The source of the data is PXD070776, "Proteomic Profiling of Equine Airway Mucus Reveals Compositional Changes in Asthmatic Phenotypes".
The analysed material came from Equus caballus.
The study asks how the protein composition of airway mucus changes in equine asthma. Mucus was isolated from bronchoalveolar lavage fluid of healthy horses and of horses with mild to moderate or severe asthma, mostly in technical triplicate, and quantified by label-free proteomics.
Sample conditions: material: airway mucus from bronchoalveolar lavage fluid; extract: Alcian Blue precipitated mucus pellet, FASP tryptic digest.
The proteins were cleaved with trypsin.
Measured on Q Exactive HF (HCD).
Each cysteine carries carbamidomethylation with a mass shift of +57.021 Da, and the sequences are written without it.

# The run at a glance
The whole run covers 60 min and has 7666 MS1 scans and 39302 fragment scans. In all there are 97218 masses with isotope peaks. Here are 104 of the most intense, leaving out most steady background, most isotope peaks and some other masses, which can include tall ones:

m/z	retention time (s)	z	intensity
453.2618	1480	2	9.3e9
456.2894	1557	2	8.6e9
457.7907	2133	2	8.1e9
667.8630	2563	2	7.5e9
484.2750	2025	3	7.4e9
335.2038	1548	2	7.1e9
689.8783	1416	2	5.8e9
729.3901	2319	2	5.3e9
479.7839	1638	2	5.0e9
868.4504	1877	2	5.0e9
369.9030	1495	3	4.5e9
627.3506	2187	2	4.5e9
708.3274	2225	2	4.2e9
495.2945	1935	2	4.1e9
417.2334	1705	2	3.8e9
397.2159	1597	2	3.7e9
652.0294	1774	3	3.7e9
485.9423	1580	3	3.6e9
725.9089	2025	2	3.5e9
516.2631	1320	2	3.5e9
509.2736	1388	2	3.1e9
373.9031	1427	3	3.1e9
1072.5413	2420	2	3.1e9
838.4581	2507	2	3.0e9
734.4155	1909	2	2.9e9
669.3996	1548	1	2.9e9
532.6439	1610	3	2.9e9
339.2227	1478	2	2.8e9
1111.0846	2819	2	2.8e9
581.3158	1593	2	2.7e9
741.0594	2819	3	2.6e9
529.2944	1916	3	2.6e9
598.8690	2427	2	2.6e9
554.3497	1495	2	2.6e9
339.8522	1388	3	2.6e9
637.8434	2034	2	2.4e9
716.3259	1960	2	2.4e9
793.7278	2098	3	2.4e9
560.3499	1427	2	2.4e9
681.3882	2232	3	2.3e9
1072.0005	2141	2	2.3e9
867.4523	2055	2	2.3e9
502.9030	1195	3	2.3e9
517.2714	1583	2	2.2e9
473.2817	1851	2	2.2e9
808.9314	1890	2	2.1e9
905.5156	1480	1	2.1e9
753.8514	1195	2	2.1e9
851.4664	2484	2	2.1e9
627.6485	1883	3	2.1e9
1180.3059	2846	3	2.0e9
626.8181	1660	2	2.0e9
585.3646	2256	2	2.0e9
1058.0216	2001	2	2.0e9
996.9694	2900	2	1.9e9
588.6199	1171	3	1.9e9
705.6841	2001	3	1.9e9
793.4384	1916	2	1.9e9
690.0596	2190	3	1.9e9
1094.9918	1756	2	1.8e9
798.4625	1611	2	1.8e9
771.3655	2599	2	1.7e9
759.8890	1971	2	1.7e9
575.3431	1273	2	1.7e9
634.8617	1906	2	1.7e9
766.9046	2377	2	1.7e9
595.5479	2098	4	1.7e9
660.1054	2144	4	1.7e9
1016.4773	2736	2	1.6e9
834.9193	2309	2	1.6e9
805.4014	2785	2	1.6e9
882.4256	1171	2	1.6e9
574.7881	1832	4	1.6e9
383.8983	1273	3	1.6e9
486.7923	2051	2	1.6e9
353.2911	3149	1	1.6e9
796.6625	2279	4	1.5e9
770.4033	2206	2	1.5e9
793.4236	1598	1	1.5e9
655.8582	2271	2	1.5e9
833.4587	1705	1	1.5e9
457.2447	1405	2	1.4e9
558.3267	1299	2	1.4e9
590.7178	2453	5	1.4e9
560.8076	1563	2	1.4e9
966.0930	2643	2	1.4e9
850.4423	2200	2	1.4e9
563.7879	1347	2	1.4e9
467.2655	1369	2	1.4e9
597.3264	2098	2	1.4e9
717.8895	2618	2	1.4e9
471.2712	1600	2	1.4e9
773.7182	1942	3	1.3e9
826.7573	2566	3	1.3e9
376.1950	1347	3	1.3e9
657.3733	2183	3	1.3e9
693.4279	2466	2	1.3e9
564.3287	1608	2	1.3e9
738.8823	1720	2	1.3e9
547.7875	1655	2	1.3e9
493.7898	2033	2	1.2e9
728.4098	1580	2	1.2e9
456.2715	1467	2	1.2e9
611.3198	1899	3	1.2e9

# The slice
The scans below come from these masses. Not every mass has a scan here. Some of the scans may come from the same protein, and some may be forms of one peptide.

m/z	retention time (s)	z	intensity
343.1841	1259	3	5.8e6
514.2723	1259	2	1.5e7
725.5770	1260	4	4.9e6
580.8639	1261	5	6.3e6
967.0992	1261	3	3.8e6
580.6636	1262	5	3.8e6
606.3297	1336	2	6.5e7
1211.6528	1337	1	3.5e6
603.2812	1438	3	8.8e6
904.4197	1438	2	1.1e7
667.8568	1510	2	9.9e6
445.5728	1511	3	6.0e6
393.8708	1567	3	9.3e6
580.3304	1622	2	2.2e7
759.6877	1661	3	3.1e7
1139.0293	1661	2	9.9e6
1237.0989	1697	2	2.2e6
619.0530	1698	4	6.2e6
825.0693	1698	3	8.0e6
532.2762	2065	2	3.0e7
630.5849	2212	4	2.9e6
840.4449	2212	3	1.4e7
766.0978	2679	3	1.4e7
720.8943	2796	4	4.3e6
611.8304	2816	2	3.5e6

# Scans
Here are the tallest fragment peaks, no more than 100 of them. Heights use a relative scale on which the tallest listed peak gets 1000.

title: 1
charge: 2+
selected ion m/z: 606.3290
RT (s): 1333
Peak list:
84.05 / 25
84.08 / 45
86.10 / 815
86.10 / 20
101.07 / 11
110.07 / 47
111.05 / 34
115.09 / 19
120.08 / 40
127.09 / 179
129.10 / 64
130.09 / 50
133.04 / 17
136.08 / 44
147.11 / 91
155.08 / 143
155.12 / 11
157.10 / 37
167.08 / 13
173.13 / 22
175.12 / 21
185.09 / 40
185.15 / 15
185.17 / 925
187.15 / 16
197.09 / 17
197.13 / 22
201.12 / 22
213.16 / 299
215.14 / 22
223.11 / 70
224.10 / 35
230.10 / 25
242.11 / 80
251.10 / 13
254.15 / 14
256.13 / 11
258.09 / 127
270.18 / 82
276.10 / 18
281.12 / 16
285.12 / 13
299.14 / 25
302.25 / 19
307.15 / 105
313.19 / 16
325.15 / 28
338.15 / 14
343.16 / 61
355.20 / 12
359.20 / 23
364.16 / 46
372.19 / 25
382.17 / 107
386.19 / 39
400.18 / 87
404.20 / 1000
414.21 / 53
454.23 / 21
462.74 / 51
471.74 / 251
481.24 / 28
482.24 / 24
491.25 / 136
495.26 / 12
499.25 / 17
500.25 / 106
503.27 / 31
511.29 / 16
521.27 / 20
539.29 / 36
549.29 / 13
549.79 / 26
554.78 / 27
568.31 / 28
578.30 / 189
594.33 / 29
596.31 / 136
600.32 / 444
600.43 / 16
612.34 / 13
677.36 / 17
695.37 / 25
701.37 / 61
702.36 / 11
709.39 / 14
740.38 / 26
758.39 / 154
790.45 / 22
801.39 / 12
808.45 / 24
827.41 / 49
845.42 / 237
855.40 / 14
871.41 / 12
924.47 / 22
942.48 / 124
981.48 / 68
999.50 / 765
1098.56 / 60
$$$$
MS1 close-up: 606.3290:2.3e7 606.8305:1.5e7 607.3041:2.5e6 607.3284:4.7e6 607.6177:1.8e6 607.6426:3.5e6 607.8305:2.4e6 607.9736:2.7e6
Candidates:
- IVGPSGTPVPCK (confident, 99%)
Protein: Filamin A (FLNA, F7BH02)
Labelled peaks: 147.11 y1 | 307.15 y2 | 404.20 y3 | 503.27 y4 | 600.32 y5 | 701.37 y6 | 758.39 y7 | 845.42 y8 | 942.48 y9 | 471.74 y9++ | 999.50 y10 | 500.25 y10++ | 1098.56 y11 | 549.79 y11++ | 213.16 b2 | 270.18 b3 | 511.29 b6 | 612.34 b7 | 709.39 b8 | 129.10 y1-H2O | 130.09 y1-NH3 | 386.19 y3-H2O | 740.38 y7-H2O | 827.41 y8-H2O | 414.21 y8-H2O++ | 924.47 y9-H2O | 462.74 y9-H2O++ | 981.48 y10-H2O | 491.25 y10-H2O++ | 594.33 b7-H2O | 790.45 b9-H2O | 185.17 a2 | 127.09 internal GP-CO | 155.08 internal GP | 157.10 internal VG | 167.08 internal PS-H2O | 185.09 internal PS | 197.13 internal PV | 224.10 internal GPS-H2O | 230.10 internal PC-CO | 242.11 internal GPS | 254.15 internal VGP | 256.13 internal GTP | 258.09 internal PC | 299.14 internal GPSG | 343.16 internal PSGT | 539.29 internal PSGTPV | 84.08 K-NH3 immonium | 86.10 L/I immonium | 133.04 C(cam) immonium

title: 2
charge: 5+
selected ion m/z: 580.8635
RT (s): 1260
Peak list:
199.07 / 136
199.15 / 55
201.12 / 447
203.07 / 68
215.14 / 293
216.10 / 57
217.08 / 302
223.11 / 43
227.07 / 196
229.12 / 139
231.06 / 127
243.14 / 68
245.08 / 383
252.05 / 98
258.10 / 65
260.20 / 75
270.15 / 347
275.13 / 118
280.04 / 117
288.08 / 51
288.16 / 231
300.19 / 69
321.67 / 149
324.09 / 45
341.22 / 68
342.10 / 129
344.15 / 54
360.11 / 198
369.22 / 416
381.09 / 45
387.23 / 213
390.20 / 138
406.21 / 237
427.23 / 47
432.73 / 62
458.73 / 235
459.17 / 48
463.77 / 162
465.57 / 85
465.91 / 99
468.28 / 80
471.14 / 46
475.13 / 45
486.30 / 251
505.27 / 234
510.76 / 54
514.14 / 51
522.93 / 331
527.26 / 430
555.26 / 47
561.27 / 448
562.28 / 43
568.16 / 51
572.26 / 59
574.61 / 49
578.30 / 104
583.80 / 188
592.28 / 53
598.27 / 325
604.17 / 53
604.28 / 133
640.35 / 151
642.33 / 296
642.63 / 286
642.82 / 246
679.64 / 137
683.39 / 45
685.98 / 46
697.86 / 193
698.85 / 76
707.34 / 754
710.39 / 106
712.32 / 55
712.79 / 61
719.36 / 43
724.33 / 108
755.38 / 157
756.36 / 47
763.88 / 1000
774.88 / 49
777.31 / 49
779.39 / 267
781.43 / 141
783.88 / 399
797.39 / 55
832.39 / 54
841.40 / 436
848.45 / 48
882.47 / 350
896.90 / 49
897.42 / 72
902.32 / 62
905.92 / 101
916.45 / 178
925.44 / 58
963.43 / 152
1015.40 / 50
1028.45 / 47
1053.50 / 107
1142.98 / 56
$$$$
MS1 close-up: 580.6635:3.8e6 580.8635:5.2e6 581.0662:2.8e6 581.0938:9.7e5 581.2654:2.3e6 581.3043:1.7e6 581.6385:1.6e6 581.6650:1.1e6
Candidates:
- SVTVVEDDEDEDGDDLIHHHHVSGSR selected as M+1 (confident, 99%)
Protein: a variant or close relative of Prelamin-A/C (LMNA, A0A9L0RWC4)
Labelled peaks: 406.21 y4 | 505.27 y5 | 642.33 y6 | 321.67 y6++ | 779.39 y7 | 390.20 y7++ | 916.45 y8 | 458.73 y8++ | 1053.50 y9 | 527.26 y9++ | 583.80 y10++ | 640.35 y11++ | 427.23 y11+++ | 697.86 y12++ | 465.57 y12+++ | 755.38 y13++ | 783.88 y14++ | 522.93 y14+++ | 841.40 y15++ | 561.27 y15+++ | 905.92 y16++ | 604.28 y16+++ | 963.43 y17++ | 642.63 y17+++ | 1142.98 y20++ | 288.16 b3 | 387.23 b4 | 486.30 b5 | 774.88 y14-H2O++ | 832.39 y15-H2O++ | 896.90 y16-H2O++ | 270.15 b3-H2O | 369.22 b4-H2O | 468.28 b5-H2O | 199.15 internal VV | 201.12 internal VT | 203.07 internal DD-CO | 217.08 internal ED-CO | 227.07 internal ED-H2O | 229.12 internal VE | 231.06 internal DD | 245.08 internal ED | 275.13 internal HH | 288.08 internal DGD | 300.19 internal VTV | 342.10 internal EDD-H2O | 344.15 internal VED | 360.11 internal EDD | 459.17 internal VEDD | 475.13 internal DDED | 465.91 y12+++ M+1

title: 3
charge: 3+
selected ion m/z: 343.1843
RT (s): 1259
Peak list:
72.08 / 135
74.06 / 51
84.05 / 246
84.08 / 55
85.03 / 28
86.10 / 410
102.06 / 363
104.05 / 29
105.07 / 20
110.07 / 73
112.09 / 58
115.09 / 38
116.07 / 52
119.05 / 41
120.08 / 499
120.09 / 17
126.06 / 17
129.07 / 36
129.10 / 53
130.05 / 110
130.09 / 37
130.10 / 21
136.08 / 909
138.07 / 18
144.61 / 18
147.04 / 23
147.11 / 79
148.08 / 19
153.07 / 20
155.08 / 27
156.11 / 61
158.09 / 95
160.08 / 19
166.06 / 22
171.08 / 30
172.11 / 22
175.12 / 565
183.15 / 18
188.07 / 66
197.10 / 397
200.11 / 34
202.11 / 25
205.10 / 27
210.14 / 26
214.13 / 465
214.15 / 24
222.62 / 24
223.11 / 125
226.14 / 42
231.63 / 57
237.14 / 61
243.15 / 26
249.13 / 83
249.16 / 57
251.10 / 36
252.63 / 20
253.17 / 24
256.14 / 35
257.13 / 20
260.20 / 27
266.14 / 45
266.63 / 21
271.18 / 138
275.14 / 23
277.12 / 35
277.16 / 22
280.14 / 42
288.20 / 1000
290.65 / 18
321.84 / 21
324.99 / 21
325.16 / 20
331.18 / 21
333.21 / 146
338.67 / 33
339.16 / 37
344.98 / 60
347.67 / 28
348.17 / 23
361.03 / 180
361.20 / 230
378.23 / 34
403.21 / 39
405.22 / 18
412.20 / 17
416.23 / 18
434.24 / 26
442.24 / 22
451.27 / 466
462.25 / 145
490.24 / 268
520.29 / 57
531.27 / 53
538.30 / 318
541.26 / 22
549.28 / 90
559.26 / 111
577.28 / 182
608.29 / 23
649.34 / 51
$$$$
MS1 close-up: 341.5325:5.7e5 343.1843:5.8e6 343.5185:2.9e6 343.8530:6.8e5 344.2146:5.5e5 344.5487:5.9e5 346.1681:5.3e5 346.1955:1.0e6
Candidates:
- GRFESYLR (confident, 99%)
Protein: Acid ceramidase (LOC111770943, A0A3Q2HHA1)
Labelled peaks: 175.12 y1 | 288.20 y2 | 144.61 y2++ | 451.27 y3 | 226.14 y3++ | 538.30 y4 | 214.13 b2 | 361.20 b3 | 490.24 b4 | 577.28 b5 | 158.09 y1-NH3 | 271.18 y2-NH3 | 434.24 y3-NH3 | 520.29 y4-H2O | 649.34 y5-H2O | 197.10 b2-NH3 | 559.26 b5-H2O | 333.21 a3 | 462.25 a4 | 549.28 a5 | 223.11 internal SY-CO | 249.13 internal FE-CO | 249.16 internal YL-CO | 251.10 internal SY | 277.12 internal FE | 277.16 internal YL | 84.05 E-H2O immonium | 86.10 L/I immonium | 102.06 E immonium | 112.09 R-NH3 immonium | 120.08 F immonium | 136.08 Y immonium

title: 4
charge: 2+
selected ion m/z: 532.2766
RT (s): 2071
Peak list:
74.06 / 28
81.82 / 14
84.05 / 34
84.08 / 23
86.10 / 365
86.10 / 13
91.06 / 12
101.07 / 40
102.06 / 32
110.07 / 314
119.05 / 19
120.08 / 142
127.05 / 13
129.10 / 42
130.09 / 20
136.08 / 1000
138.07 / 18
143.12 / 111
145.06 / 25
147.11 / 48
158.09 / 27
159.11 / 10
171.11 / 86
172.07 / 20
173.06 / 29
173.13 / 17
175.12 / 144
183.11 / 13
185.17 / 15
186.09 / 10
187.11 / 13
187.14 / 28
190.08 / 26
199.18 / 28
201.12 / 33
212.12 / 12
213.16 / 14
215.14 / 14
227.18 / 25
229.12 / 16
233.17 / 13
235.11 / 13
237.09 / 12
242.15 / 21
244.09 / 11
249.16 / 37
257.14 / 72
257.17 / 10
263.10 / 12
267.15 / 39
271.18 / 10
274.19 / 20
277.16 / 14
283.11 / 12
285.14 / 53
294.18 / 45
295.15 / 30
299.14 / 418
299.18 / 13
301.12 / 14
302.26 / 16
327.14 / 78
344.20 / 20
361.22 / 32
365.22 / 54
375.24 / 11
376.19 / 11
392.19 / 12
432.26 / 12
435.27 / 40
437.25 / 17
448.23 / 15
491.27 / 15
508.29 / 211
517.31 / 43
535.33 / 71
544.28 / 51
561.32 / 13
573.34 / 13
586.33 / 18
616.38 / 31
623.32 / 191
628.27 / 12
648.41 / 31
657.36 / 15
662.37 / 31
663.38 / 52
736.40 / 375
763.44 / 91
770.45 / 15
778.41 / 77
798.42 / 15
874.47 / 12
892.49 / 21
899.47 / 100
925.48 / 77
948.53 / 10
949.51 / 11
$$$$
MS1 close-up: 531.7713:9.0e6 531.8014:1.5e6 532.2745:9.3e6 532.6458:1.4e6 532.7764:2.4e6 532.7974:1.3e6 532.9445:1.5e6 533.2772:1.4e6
Candidates:
- N[Deamidated]GQDLGIAFK (leaning, 75%)
- NGQ[Deamidated]DLGIAFK (doubtful, 20%)
Localization is not certain.
Protein: Heterogeneous nuclear ribonucleoprotein U (HNRNPU, A0A9L0RMH2)
Labelled peaks for the first candidate: 147.11 y1 | 294.18 y2 | 365.22 y3 | 535.33 y5 | 648.41 y6 | 763.44 y7 | 948.53 y9 | 173.06 b2 | 301.12 b3 | 129.10 y1-H2O | 130.09 y1-NH3 | 277.16 y2-NH3 | 874.47 y8-NH3 | 437.25 y8-H2O++ | 283.11 b3-H2O | 145.06 a2 | 84.05 Q-NH3 immonium | 84.08 K-NH3 immonium | 86.10 L/I immonium | 101.07 Q immonium | 120.08 F immonium

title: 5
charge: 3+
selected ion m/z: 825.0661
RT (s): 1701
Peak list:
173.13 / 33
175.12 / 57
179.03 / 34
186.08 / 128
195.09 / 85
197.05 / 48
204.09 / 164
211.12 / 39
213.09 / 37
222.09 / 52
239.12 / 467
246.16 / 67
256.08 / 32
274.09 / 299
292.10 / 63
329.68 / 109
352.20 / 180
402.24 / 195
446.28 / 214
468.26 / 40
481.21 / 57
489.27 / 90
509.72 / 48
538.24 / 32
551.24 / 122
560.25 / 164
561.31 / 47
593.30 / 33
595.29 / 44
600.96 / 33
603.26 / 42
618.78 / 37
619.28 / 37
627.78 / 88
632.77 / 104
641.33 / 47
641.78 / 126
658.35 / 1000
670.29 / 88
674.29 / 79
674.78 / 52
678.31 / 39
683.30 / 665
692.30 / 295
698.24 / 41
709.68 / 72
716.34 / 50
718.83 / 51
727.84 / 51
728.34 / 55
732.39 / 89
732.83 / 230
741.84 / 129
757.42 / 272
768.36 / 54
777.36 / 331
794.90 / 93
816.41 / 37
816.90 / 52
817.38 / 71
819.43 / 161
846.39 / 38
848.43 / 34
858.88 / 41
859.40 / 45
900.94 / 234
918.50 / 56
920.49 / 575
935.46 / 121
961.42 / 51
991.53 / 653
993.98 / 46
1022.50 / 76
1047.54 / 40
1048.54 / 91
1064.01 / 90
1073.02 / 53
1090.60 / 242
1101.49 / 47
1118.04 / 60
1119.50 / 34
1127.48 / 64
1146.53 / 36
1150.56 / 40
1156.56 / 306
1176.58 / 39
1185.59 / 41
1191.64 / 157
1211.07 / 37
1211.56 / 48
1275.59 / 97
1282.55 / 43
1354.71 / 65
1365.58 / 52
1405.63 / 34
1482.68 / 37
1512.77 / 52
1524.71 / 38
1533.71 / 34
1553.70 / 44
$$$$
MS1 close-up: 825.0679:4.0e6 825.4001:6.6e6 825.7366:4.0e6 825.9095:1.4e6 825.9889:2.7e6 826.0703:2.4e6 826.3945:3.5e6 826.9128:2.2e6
Candidates:
- THIQDNHDGTYTVAYVPDLTGR (confident, 99%)
Protein: Filamin A (FLNA, F7BH02)
Labelled peaks: 175.12 y1 | 446.28 y4 | 658.35 y6 | 329.68 y6++ | 757.42 y7 | 920.49 y8 | 991.53 y9 | 1090.60 y10 | 1191.64 y11 | 1354.71 y12 | 1512.77 y14 | 1118.04 y20++ | 239.12 b2 | 352.20 b3 | 595.29 b5 | 846.39 b7 | 961.42 b8 | 481.21 b8++ | 509.72 b9++ | 560.25 b10++ | 1282.55 b11 | 641.78 b11++ | 692.30 b12++ | 741.84 b13++ | 1553.70 b14 | 777.36 b14++ | 858.88 b15++ | 641.33 y6-NH3 | 551.24 b10-H2O++ | 632.77 b11-H2O++ | 1365.58 b12-H2O | 683.30 b12-H2O++ | 732.83 b13-H2O++ | 211.12 a2 | 213.09 internal PD

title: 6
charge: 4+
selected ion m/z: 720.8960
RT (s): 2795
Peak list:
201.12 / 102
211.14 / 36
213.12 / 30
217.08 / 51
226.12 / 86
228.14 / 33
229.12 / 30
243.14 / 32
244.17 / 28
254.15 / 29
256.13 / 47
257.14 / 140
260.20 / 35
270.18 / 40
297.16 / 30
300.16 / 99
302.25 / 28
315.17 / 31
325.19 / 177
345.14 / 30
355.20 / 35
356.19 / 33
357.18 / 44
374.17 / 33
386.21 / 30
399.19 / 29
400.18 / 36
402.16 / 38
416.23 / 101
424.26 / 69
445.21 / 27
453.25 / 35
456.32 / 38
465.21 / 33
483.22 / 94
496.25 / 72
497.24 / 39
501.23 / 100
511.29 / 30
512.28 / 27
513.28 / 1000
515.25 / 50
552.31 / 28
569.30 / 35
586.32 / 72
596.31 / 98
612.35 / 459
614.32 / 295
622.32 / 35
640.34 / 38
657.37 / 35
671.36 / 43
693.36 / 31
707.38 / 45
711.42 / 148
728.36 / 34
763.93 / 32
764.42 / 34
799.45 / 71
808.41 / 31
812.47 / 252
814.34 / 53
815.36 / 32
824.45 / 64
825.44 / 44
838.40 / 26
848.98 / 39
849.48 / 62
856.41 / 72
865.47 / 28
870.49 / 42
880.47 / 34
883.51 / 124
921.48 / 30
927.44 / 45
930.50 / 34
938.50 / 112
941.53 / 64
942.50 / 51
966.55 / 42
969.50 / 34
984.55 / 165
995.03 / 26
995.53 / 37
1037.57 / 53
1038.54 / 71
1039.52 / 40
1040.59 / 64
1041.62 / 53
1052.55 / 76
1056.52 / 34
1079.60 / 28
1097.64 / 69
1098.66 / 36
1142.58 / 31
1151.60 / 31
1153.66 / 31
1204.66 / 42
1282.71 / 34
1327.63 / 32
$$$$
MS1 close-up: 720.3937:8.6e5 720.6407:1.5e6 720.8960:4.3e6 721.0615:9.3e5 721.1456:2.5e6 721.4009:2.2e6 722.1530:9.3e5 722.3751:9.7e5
Candidates:
- VGSAADIPINVSETDLSLLTATVVPPSGR selected as M+1 (confident, 99%)
Protein: Filamin A (FLNA, F7BH02)
Labelled peaks: 416.23 y4 | 513.28 y5 | 257.14 y5++ | 612.35 y6 | 711.42 y7 | 812.47 y8 | 883.51 y9 | 984.55 y10 | 1097.64 y11 | 315.17 b4 | 386.21 b5 | 501.23 b6 | 614.32 b7 | 824.45 b9 | 938.50 b10 | 1037.57 b11 | 496.25 y5-NH3 | 966.55 y10-H2O | 226.12 b3-H2O | 297.16 b4-H2O | 483.22 b6-H2O | 596.31 b7-H2O | 693.36 b8-H2O | 921.48 b10-NH3 | 586.32 a7 | 201.12 internal LS | 211.14 internal IP | 217.08 internal SE | 228.14 internal IN | 229.12 internal DI | 300.16 internal ADI | 325.19 internal PIN | 345.14 internal SAAD | 424.26 internal PINV | 511.29 internal PINVS | 640.34 internal PINVSE

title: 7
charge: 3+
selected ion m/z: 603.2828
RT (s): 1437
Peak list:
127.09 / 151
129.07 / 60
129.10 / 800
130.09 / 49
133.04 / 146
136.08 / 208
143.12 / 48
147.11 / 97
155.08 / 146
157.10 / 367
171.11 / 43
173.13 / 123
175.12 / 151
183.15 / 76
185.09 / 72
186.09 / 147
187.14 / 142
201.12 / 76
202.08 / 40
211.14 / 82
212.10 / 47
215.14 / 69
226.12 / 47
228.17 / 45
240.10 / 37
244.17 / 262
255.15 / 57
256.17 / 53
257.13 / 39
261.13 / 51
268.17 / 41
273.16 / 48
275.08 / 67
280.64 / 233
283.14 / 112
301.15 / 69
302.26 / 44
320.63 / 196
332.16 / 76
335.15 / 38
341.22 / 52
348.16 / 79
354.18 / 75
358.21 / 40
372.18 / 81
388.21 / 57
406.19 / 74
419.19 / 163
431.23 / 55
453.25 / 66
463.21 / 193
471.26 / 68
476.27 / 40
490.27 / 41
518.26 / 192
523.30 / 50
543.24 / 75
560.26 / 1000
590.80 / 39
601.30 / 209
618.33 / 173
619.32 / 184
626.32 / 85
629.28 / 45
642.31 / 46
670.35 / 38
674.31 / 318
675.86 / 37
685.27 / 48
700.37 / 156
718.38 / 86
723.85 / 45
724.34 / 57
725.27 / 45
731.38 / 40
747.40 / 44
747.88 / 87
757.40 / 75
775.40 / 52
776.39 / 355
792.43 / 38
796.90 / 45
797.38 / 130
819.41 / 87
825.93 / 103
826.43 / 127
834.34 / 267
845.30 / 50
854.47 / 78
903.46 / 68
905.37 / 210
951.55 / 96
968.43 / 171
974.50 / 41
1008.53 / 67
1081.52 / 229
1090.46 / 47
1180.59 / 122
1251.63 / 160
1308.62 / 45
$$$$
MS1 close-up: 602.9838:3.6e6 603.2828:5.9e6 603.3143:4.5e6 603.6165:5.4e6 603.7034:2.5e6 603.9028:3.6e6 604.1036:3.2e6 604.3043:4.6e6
Candidates:
- SPYAVTVGQACNPGACR (confident, 99%)
Protein: Filamin A (FLNA, F7BH02)
Labelled peaks: 175.12 y1 | 335.15 y2 | 406.19 y3 | 463.21 y4 | 560.26 y5 | 280.64 y5++ | 674.31 y6 | 834.34 y7 | 905.37 y8 | 1090.46 y10 | 185.09 b2 | 348.16 b3 | 419.19 b4 | 518.26 b5 | 619.32 b6 | 718.38 b7 | 775.40 b8 | 903.46 b9 | 974.50 b10 | 543.24 y5-NH3 | 601.30 b6-H2O | 700.37 b7-H2O | 157.10 a2 | 490.27 a5 | 226.12 internal PGA | 257.13 internal GQA | 332.16 internal PYA | 431.23 internal PYAV | 133.04 C(cam) immonium | 136.08 Y immonium

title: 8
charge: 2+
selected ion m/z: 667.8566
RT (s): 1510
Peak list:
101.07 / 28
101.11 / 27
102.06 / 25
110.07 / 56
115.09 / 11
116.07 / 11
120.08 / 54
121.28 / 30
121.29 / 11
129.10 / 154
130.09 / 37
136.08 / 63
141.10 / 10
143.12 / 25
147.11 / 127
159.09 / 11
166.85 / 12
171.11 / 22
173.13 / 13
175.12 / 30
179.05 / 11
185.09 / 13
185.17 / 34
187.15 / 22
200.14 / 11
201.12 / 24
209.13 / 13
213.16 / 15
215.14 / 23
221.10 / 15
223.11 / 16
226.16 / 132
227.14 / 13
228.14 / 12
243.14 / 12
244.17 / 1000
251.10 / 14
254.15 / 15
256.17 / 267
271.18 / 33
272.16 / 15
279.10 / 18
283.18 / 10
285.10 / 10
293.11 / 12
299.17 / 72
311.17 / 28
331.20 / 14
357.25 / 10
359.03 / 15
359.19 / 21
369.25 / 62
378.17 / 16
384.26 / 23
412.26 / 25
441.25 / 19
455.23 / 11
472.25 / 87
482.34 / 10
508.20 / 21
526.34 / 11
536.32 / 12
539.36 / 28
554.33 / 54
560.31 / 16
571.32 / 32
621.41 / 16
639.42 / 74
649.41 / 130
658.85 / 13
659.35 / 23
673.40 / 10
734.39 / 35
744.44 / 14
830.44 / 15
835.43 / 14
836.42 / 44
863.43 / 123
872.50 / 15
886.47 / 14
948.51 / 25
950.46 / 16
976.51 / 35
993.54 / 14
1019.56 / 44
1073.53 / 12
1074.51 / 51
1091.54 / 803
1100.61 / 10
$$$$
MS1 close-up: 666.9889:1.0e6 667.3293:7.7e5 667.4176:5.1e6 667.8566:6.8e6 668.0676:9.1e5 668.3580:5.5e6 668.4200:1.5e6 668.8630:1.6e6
Candidates:
- RSLDVYELDPK (confident, 99%)
Protein: Acid ceramidase (LOC111770943, A0A3Q2HHA1)
Labelled peaks: 147.11 y1 | 244.17 y2 | 359.19 y3 | 472.25 b4 | 571.32 b5 | 734.39 b6 | 863.43 b7 | 976.51 b8 | 1091.54 b9 | 129.10 y1-H2O | 130.09 y1-NH3 | 226.16 y2-H2O | 227.14 y2-NH3 | 455.23 b4-NH3 | 1073.53 b9-H2O | 1074.51 b9-NH3 | 658.85 p-H2O++ | 659.35 p-NH3++ | 173.13 internal SL-CO | 201.12 internal SL | 215.14 internal EL-CO | 243.14 internal EL | 293.11 internal YE | 378.17 internal DVY | 101.11 K immonium | 102.06 E immonium | 136.08 Y immonium

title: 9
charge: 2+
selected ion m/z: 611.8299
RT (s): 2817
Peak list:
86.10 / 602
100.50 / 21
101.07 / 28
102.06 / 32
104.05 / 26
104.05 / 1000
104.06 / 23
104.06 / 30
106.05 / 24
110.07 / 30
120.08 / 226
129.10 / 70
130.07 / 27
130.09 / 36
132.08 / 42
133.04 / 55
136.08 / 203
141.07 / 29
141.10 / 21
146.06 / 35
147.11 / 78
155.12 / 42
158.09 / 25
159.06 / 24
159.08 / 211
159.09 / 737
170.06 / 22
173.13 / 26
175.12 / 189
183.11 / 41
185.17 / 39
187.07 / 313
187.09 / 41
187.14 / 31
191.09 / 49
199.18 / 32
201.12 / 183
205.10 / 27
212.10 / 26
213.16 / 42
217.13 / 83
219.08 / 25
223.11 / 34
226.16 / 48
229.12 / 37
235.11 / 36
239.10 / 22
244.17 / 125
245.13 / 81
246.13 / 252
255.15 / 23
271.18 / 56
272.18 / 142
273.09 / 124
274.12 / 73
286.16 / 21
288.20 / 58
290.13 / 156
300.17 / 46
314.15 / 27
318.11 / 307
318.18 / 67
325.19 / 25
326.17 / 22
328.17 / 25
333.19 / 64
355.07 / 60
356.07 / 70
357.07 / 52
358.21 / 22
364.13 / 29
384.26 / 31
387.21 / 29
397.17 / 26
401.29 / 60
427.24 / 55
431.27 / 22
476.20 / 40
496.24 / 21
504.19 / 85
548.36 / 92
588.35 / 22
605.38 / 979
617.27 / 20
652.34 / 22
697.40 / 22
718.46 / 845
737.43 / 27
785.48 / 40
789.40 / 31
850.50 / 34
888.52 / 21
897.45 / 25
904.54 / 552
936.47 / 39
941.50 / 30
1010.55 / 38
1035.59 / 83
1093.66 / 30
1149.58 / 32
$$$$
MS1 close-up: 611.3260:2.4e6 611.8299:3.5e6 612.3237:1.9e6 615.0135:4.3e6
Candidates:
- DAMWIGFILR selected as M+1 (confident, 99%)
Protein: Acid ceramidase (LOC111770943, A0A3Q2HHA1)
Labelled peaks: 175.12 y1 | 288.20 y2 | 401.29 y3 | 548.36 y4 | 605.38 y5 | 718.46 y6 | 904.54 y7 | 1035.59 y8 | 187.07 b2 | 318.11 b3 | 504.19 b4 | 617.27 b5 | 158.09 y1-NH3 | 271.18 y2-NH3 | 384.26 y3-NH3 | 588.35 y5-NH3 | 159.08 a2 | 476.20 a4 | 205.10 internal GF | 272.18 internal WI-CO | 300.17 internal WI | 318.18 internal IGF | 431.27 internal IGFI | 86.10 L/I immonium | 104.05 M immonium | 120.08 F immonium | 159.09 W immonium

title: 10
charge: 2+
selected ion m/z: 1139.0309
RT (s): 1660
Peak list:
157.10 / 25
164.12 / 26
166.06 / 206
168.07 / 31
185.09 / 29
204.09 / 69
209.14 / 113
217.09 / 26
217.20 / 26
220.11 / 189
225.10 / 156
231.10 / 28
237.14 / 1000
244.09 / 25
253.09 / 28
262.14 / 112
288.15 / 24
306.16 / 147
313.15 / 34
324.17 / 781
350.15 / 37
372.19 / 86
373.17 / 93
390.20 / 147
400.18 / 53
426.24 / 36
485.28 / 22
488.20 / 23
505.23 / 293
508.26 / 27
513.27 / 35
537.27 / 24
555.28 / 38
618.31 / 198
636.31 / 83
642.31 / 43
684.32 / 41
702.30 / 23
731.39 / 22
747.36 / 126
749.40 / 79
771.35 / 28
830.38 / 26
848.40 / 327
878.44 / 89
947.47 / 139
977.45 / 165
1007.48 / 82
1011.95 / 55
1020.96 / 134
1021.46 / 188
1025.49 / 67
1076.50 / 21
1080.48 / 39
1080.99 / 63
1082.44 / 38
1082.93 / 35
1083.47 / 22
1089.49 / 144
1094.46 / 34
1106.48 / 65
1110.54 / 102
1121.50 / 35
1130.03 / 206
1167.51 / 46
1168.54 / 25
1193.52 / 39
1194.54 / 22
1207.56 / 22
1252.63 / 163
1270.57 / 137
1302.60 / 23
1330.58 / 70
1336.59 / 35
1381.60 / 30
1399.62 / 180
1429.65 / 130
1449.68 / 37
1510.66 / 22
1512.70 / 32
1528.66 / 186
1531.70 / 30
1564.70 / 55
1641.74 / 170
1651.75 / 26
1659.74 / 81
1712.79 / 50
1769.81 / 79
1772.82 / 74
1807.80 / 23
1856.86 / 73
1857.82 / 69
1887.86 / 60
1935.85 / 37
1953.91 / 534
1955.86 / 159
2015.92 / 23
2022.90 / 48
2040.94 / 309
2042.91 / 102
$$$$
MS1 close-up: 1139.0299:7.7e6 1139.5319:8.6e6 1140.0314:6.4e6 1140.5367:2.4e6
Candidates:
- VHSPSGALEECYVTEIDQDK (confident, 99%)
Protein: Filamin A (FLNA, F7BH02)
Labelled peaks: 262.14 y2 | 390.20 y3 | 505.23 y4 | 618.31 y5 | 747.36 y6 | 848.40 y7 | 947.47 y8 | 1110.54 y9 | 1270.57 y10 | 1399.62 y11 | 1528.66 y12 | 1641.74 y13 | 1712.79 y14 | 1769.81 y15 | 977.45 y17++ | 1020.96 y18++ | 1089.49 y19++ | 237.14 b2 | 324.17 b3 | 508.26 b5 | 636.31 b7 | 749.40 b8 | 878.44 b9 | 1007.48 b10 | 1167.51 b11 | 1330.58 b12 | 1429.65 b13 | 1659.74 b15 | 1772.82 b16 | 1887.86 b17 | 2015.92 b18 | 372.19 y3-H2O | 373.17 y3-NH3 | 488.20 y4-NH3 | 1381.60 y11-H2O | 1510.66 y12-H2O | 2022.90 y18-H2O | 1011.95 y18-H2O++ | 1080.48 y19-H2O++ | 306.16 b3-H2O | 731.39 b8-H2O | 1512.70 b14-H2O | 209.14 a2 | 1130.03 p-H2O++ | 157.10 internal SP-CO | 185.09 internal SP | 225.10 internal HS | 231.10 internal TE | 244.09 internal DQ | 313.15 internal PSGA | 426.24 internal PSGAL | 555.28 internal PSGALE | 1021.46 y18++ M+1 | 1080.99 y19-H2O++ M+1

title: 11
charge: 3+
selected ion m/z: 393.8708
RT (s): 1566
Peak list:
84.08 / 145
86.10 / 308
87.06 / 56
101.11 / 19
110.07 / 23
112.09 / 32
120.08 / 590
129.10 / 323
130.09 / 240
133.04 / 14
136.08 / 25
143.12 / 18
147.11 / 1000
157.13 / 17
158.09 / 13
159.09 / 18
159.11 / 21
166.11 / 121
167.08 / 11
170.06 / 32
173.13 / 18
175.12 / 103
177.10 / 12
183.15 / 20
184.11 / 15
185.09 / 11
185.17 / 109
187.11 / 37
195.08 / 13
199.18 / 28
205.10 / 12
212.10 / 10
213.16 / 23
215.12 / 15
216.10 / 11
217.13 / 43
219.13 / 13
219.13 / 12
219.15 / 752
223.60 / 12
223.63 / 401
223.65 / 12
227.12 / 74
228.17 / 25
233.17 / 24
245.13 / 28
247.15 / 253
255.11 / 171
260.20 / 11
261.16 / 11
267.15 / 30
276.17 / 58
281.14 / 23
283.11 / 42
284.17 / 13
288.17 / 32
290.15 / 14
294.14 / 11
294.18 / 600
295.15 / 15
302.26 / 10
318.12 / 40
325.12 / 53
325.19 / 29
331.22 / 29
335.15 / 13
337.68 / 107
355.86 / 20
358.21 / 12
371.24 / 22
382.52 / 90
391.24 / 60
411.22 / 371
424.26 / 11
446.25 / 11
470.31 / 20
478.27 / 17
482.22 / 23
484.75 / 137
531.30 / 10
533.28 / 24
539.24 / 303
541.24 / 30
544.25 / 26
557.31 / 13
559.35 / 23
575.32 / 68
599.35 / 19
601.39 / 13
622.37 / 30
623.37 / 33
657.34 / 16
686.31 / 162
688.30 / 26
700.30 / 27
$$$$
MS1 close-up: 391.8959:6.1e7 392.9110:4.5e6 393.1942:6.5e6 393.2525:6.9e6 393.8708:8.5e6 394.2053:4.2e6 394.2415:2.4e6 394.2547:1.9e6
Candidates:
- NPFFLDDRR (confident, 99%)
Protein: Acid ceramidase (LOC111770943, A0A3Q2HHA1)
Labelled peaks: 175.12 y1 | 331.22 y2 | 166.11 y2++ | 446.25 y3 | 223.63 y3++ | 281.14 y4++ | 337.68 y5++ | 411.22 y6++ | 484.75 y7++ | 533.28 y8++ | 355.86 y8+++ | 212.10 b2 | 158.09 y1-NH3 | 215.12 y3-NH3++ | 544.25 y4-NH3 | 657.34 y5-NH3 | 195.08 b2-NH3 | 87.06 a1 | 184.11 a2 | 86.10 L/I immonium | 112.09 R-NH3 immonium | 120.08 F immonium

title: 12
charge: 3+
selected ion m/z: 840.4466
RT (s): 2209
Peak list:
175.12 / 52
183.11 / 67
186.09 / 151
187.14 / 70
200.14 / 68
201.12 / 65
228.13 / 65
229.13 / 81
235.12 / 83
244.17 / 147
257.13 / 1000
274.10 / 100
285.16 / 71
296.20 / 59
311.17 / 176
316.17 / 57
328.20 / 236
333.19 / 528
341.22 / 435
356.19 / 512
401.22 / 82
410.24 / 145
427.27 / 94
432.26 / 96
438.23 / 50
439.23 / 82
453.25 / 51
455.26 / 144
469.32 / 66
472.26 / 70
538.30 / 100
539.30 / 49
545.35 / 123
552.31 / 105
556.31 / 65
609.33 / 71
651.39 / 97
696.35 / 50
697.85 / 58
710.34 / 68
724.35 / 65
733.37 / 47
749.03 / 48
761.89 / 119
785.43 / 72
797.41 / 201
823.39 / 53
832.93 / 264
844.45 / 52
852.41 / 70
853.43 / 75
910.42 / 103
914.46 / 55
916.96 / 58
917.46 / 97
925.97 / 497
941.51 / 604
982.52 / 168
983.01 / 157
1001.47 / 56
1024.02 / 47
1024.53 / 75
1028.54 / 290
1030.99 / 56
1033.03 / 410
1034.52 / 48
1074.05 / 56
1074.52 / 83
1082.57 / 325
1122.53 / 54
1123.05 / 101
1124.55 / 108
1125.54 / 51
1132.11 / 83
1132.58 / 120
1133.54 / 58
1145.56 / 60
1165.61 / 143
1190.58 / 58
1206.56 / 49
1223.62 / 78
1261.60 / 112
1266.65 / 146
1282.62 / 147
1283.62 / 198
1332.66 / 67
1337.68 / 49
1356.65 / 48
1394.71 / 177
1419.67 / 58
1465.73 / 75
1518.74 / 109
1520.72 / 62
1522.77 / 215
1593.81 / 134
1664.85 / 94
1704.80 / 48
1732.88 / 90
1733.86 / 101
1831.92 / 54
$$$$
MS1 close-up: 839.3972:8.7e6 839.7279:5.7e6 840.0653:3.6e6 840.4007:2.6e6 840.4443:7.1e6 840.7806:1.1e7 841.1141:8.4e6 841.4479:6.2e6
Candidates:
- AGQVVTIWAAGAGATHSPPSDLVWK (confident, 99%)
Protein: Prelamin-A/C (LMNA, A0A9L0RWC4)
Labelled peaks: 333.19 y2 | 432.26 y3 | 545.35 y4 | 844.45 y7 | 941.51 y8 | 1028.54 y9 | 1165.61 y10 | 1266.65 y11 | 1337.68 y12 | 1394.71 y13 | 697.85 y13++ | 1465.73 y14 | 733.37 y14++ | 1522.77 y15 | 761.89 y15++ | 1593.81 y16 | 797.41 y16++ | 1664.85 y17 | 832.93 y17++ | 925.97 y18++ | 982.52 y19++ | 1033.03 y20++ | 1082.57 y21++ | 1132.11 y22++ | 257.13 b3 | 356.19 b4 | 455.26 b5 | 556.31 b6 | 316.17 y2-NH3 | 916.96 y18-H2O++ | 917.46 y18-NH3++ | 1024.02 y20-H2O++ | 1024.53 y20-NH3++ | 1074.05 y21-NH3++ | 438.23 b5-NH3 | 538.30 b6-H2O | 651.39 b7-H2O | 229.13 a3 | 328.20 a4 | 427.27 a5 | 183.11 internal VT-H2O | 186.09 internal GQ | 200.14 internal QV-CO | 201.12 internal VT | 228.13 internal QV | 285.16 internal GQV | 401.22 internal TIW | 472.26 internal TIWA | 609.33 internal PPSDLV

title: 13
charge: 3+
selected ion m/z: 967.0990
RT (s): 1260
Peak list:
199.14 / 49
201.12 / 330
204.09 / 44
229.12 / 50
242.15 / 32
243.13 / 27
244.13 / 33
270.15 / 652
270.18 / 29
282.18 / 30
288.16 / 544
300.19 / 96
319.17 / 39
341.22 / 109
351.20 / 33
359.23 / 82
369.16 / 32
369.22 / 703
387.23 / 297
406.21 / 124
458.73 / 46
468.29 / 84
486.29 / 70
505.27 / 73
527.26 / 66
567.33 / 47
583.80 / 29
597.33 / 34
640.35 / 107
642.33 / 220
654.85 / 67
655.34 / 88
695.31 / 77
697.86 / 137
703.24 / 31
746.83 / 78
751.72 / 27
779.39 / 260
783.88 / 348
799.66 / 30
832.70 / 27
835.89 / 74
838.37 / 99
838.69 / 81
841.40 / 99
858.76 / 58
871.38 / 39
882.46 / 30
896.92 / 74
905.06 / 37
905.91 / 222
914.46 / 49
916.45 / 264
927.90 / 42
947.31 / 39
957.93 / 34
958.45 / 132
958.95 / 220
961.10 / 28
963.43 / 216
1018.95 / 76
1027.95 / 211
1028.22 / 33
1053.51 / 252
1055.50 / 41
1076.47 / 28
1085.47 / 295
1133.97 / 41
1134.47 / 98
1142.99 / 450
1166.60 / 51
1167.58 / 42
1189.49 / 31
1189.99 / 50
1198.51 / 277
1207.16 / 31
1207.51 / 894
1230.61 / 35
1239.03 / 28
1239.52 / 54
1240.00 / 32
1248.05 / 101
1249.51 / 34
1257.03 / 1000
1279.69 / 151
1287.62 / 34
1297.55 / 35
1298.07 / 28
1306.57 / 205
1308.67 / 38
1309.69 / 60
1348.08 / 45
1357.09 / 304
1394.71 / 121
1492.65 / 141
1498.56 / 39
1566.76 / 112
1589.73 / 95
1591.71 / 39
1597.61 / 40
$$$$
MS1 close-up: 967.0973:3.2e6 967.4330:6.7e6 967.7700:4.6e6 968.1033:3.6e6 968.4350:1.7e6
Candidates:
- SVTVVEDDEDEDGDDLIHHHHVSGSR (confident, 99%)
Protein: a variant or close relative of Prelamin-A/C (LMNA, A0A9L0RWC4)
Labelled peaks: 319.17 y3 | 406.21 y4 | 505.27 y5 | 642.33 y6 | 779.39 y7 | 916.45 y8 | 458.73 y8++ | 1053.51 y9 | 527.26 y9++ | 1166.60 y10 | 583.80 y10++ | 1279.69 y11 | 640.35 y11++ | 1394.71 y12 | 697.86 y12++ | 1566.76 y14 | 783.88 y14++ | 841.40 y15++ | 905.91 y16++ | 963.43 y17++ | 1027.95 y18++ | 1085.47 y19++ | 1142.99 y20++ | 1207.51 y21++ | 1257.03 y22++ | 1306.57 y23++ | 871.38 y23+++ | 1357.09 y24++ | 905.06 y24+++ | 288.16 b3 | 387.23 b4 | 486.29 b5 | 896.92 y16-H2O++ | 1018.95 y18-H2O++ | 1076.47 y19-H2O++ | 1133.97 y20-H2O++ | 1134.47 y20-NH3++ | 1198.51 y21-H2O++ | 1298.07 y23-NH3++ | 1348.08 y24-H2O++ | 270.15 b3-H2O | 369.22 b4-H2O | 468.29 b5-H2O | 597.33 b6-H2O | 359.23 a4 | 961.10 p-H2O+++ | 199.14 internal VV | 201.12 internal VT | 229.12 internal VE | 244.13 internal VSG | 282.18 internal VTV-H2O | 300.19 internal VTV

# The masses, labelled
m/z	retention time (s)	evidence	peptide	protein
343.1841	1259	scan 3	GRFESYLR	Acid ceramidase (A0A3Q2HHA1)
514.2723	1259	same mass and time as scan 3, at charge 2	GRFESYLR	Acid ceramidase (A0A3Q2HHA1)
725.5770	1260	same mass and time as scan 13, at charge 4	SVTVVEDDEDEDGDDLIHHHHVSGSR	a variant or close relative of LMNA
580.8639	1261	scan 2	SVTVVEDDEDEDGDDLIHHHHVSGSR selected as M+1	a variant or close relative of LMNA
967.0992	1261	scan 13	SVTVVEDDEDEDGDDLIHHHHVSGSR	a variant or close relative of LMNA
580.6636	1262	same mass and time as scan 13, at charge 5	SVTVVEDDEDEDGDDLIHHHHVSGSR	a variant or close relative of LMNA
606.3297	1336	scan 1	IVGPSGTPVPCK	FLNA
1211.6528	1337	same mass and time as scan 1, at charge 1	IVGPSGTPVPCK	FLNA
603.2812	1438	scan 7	SPYAVTVGQACNPGACR	FLNA
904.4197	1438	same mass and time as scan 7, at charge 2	SPYAVTVGQACNPGACR	FLNA
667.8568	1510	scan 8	RSLDVYELDPK	Acid ceramidase (A0A3Q2HHA1)
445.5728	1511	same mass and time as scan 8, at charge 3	RSLDVYELDPK	Acid ceramidase (A0A3Q2HHA1)
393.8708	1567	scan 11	NPFFLDDRR	Acid ceramidase (A0A3Q2HHA1)
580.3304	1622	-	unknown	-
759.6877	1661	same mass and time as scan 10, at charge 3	VHSPSGALEECYVTEIDQDK	FLNA
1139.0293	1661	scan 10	VHSPSGALEECYVTEIDQDK	FLNA
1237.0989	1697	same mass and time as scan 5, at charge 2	THIQDNHDGTYTVAYVPDLTGR	FLNA
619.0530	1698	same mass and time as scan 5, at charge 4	THIQDNHDGTYTVAYVPDLTGR	FLNA
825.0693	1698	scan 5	THIQDNHDGTYTVAYVPDLTGR	FLNA
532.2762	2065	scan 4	N[Deamidated]GQDLGIAFK (site uncertain)	HNRNPU
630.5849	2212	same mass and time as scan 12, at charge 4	AGQVVTIWAAGAGATHSPPSDLVWK	LMNA
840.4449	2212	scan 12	AGQVVTIWAAGAGATHSPPSDLVWK	LMNA
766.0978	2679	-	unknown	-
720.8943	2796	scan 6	VGSAADIPINVSETDLSLLTATVVPPSGR selected as M+1	FLNA
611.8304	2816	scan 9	DAMWIGFILR selected as M+1	Acid ceramidase (A0A3Q2HHA1)

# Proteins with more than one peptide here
- Scans 1, 5, 6, 7 and 10: 5 peptides of Filamin A (FLNA, F7BH02). These scans cover residues 468-484, 1008-1019, 1594-1615, 1965-1993 and 2368-2387 of its 2647 residues.
- Scans 2, 12 and 13: 2 peptides of Prelamin-A/C (LMNA, A0A9L0RWC4) or of its close relatives.
- Scans 3, 8, 9 and 11: 4 peptides of Acid ceramidase (LOC111770943, A0A3Q2HHA1). These scans cover residues 245-254, 300-310, 326-334 and 379-386 of its 398 residues.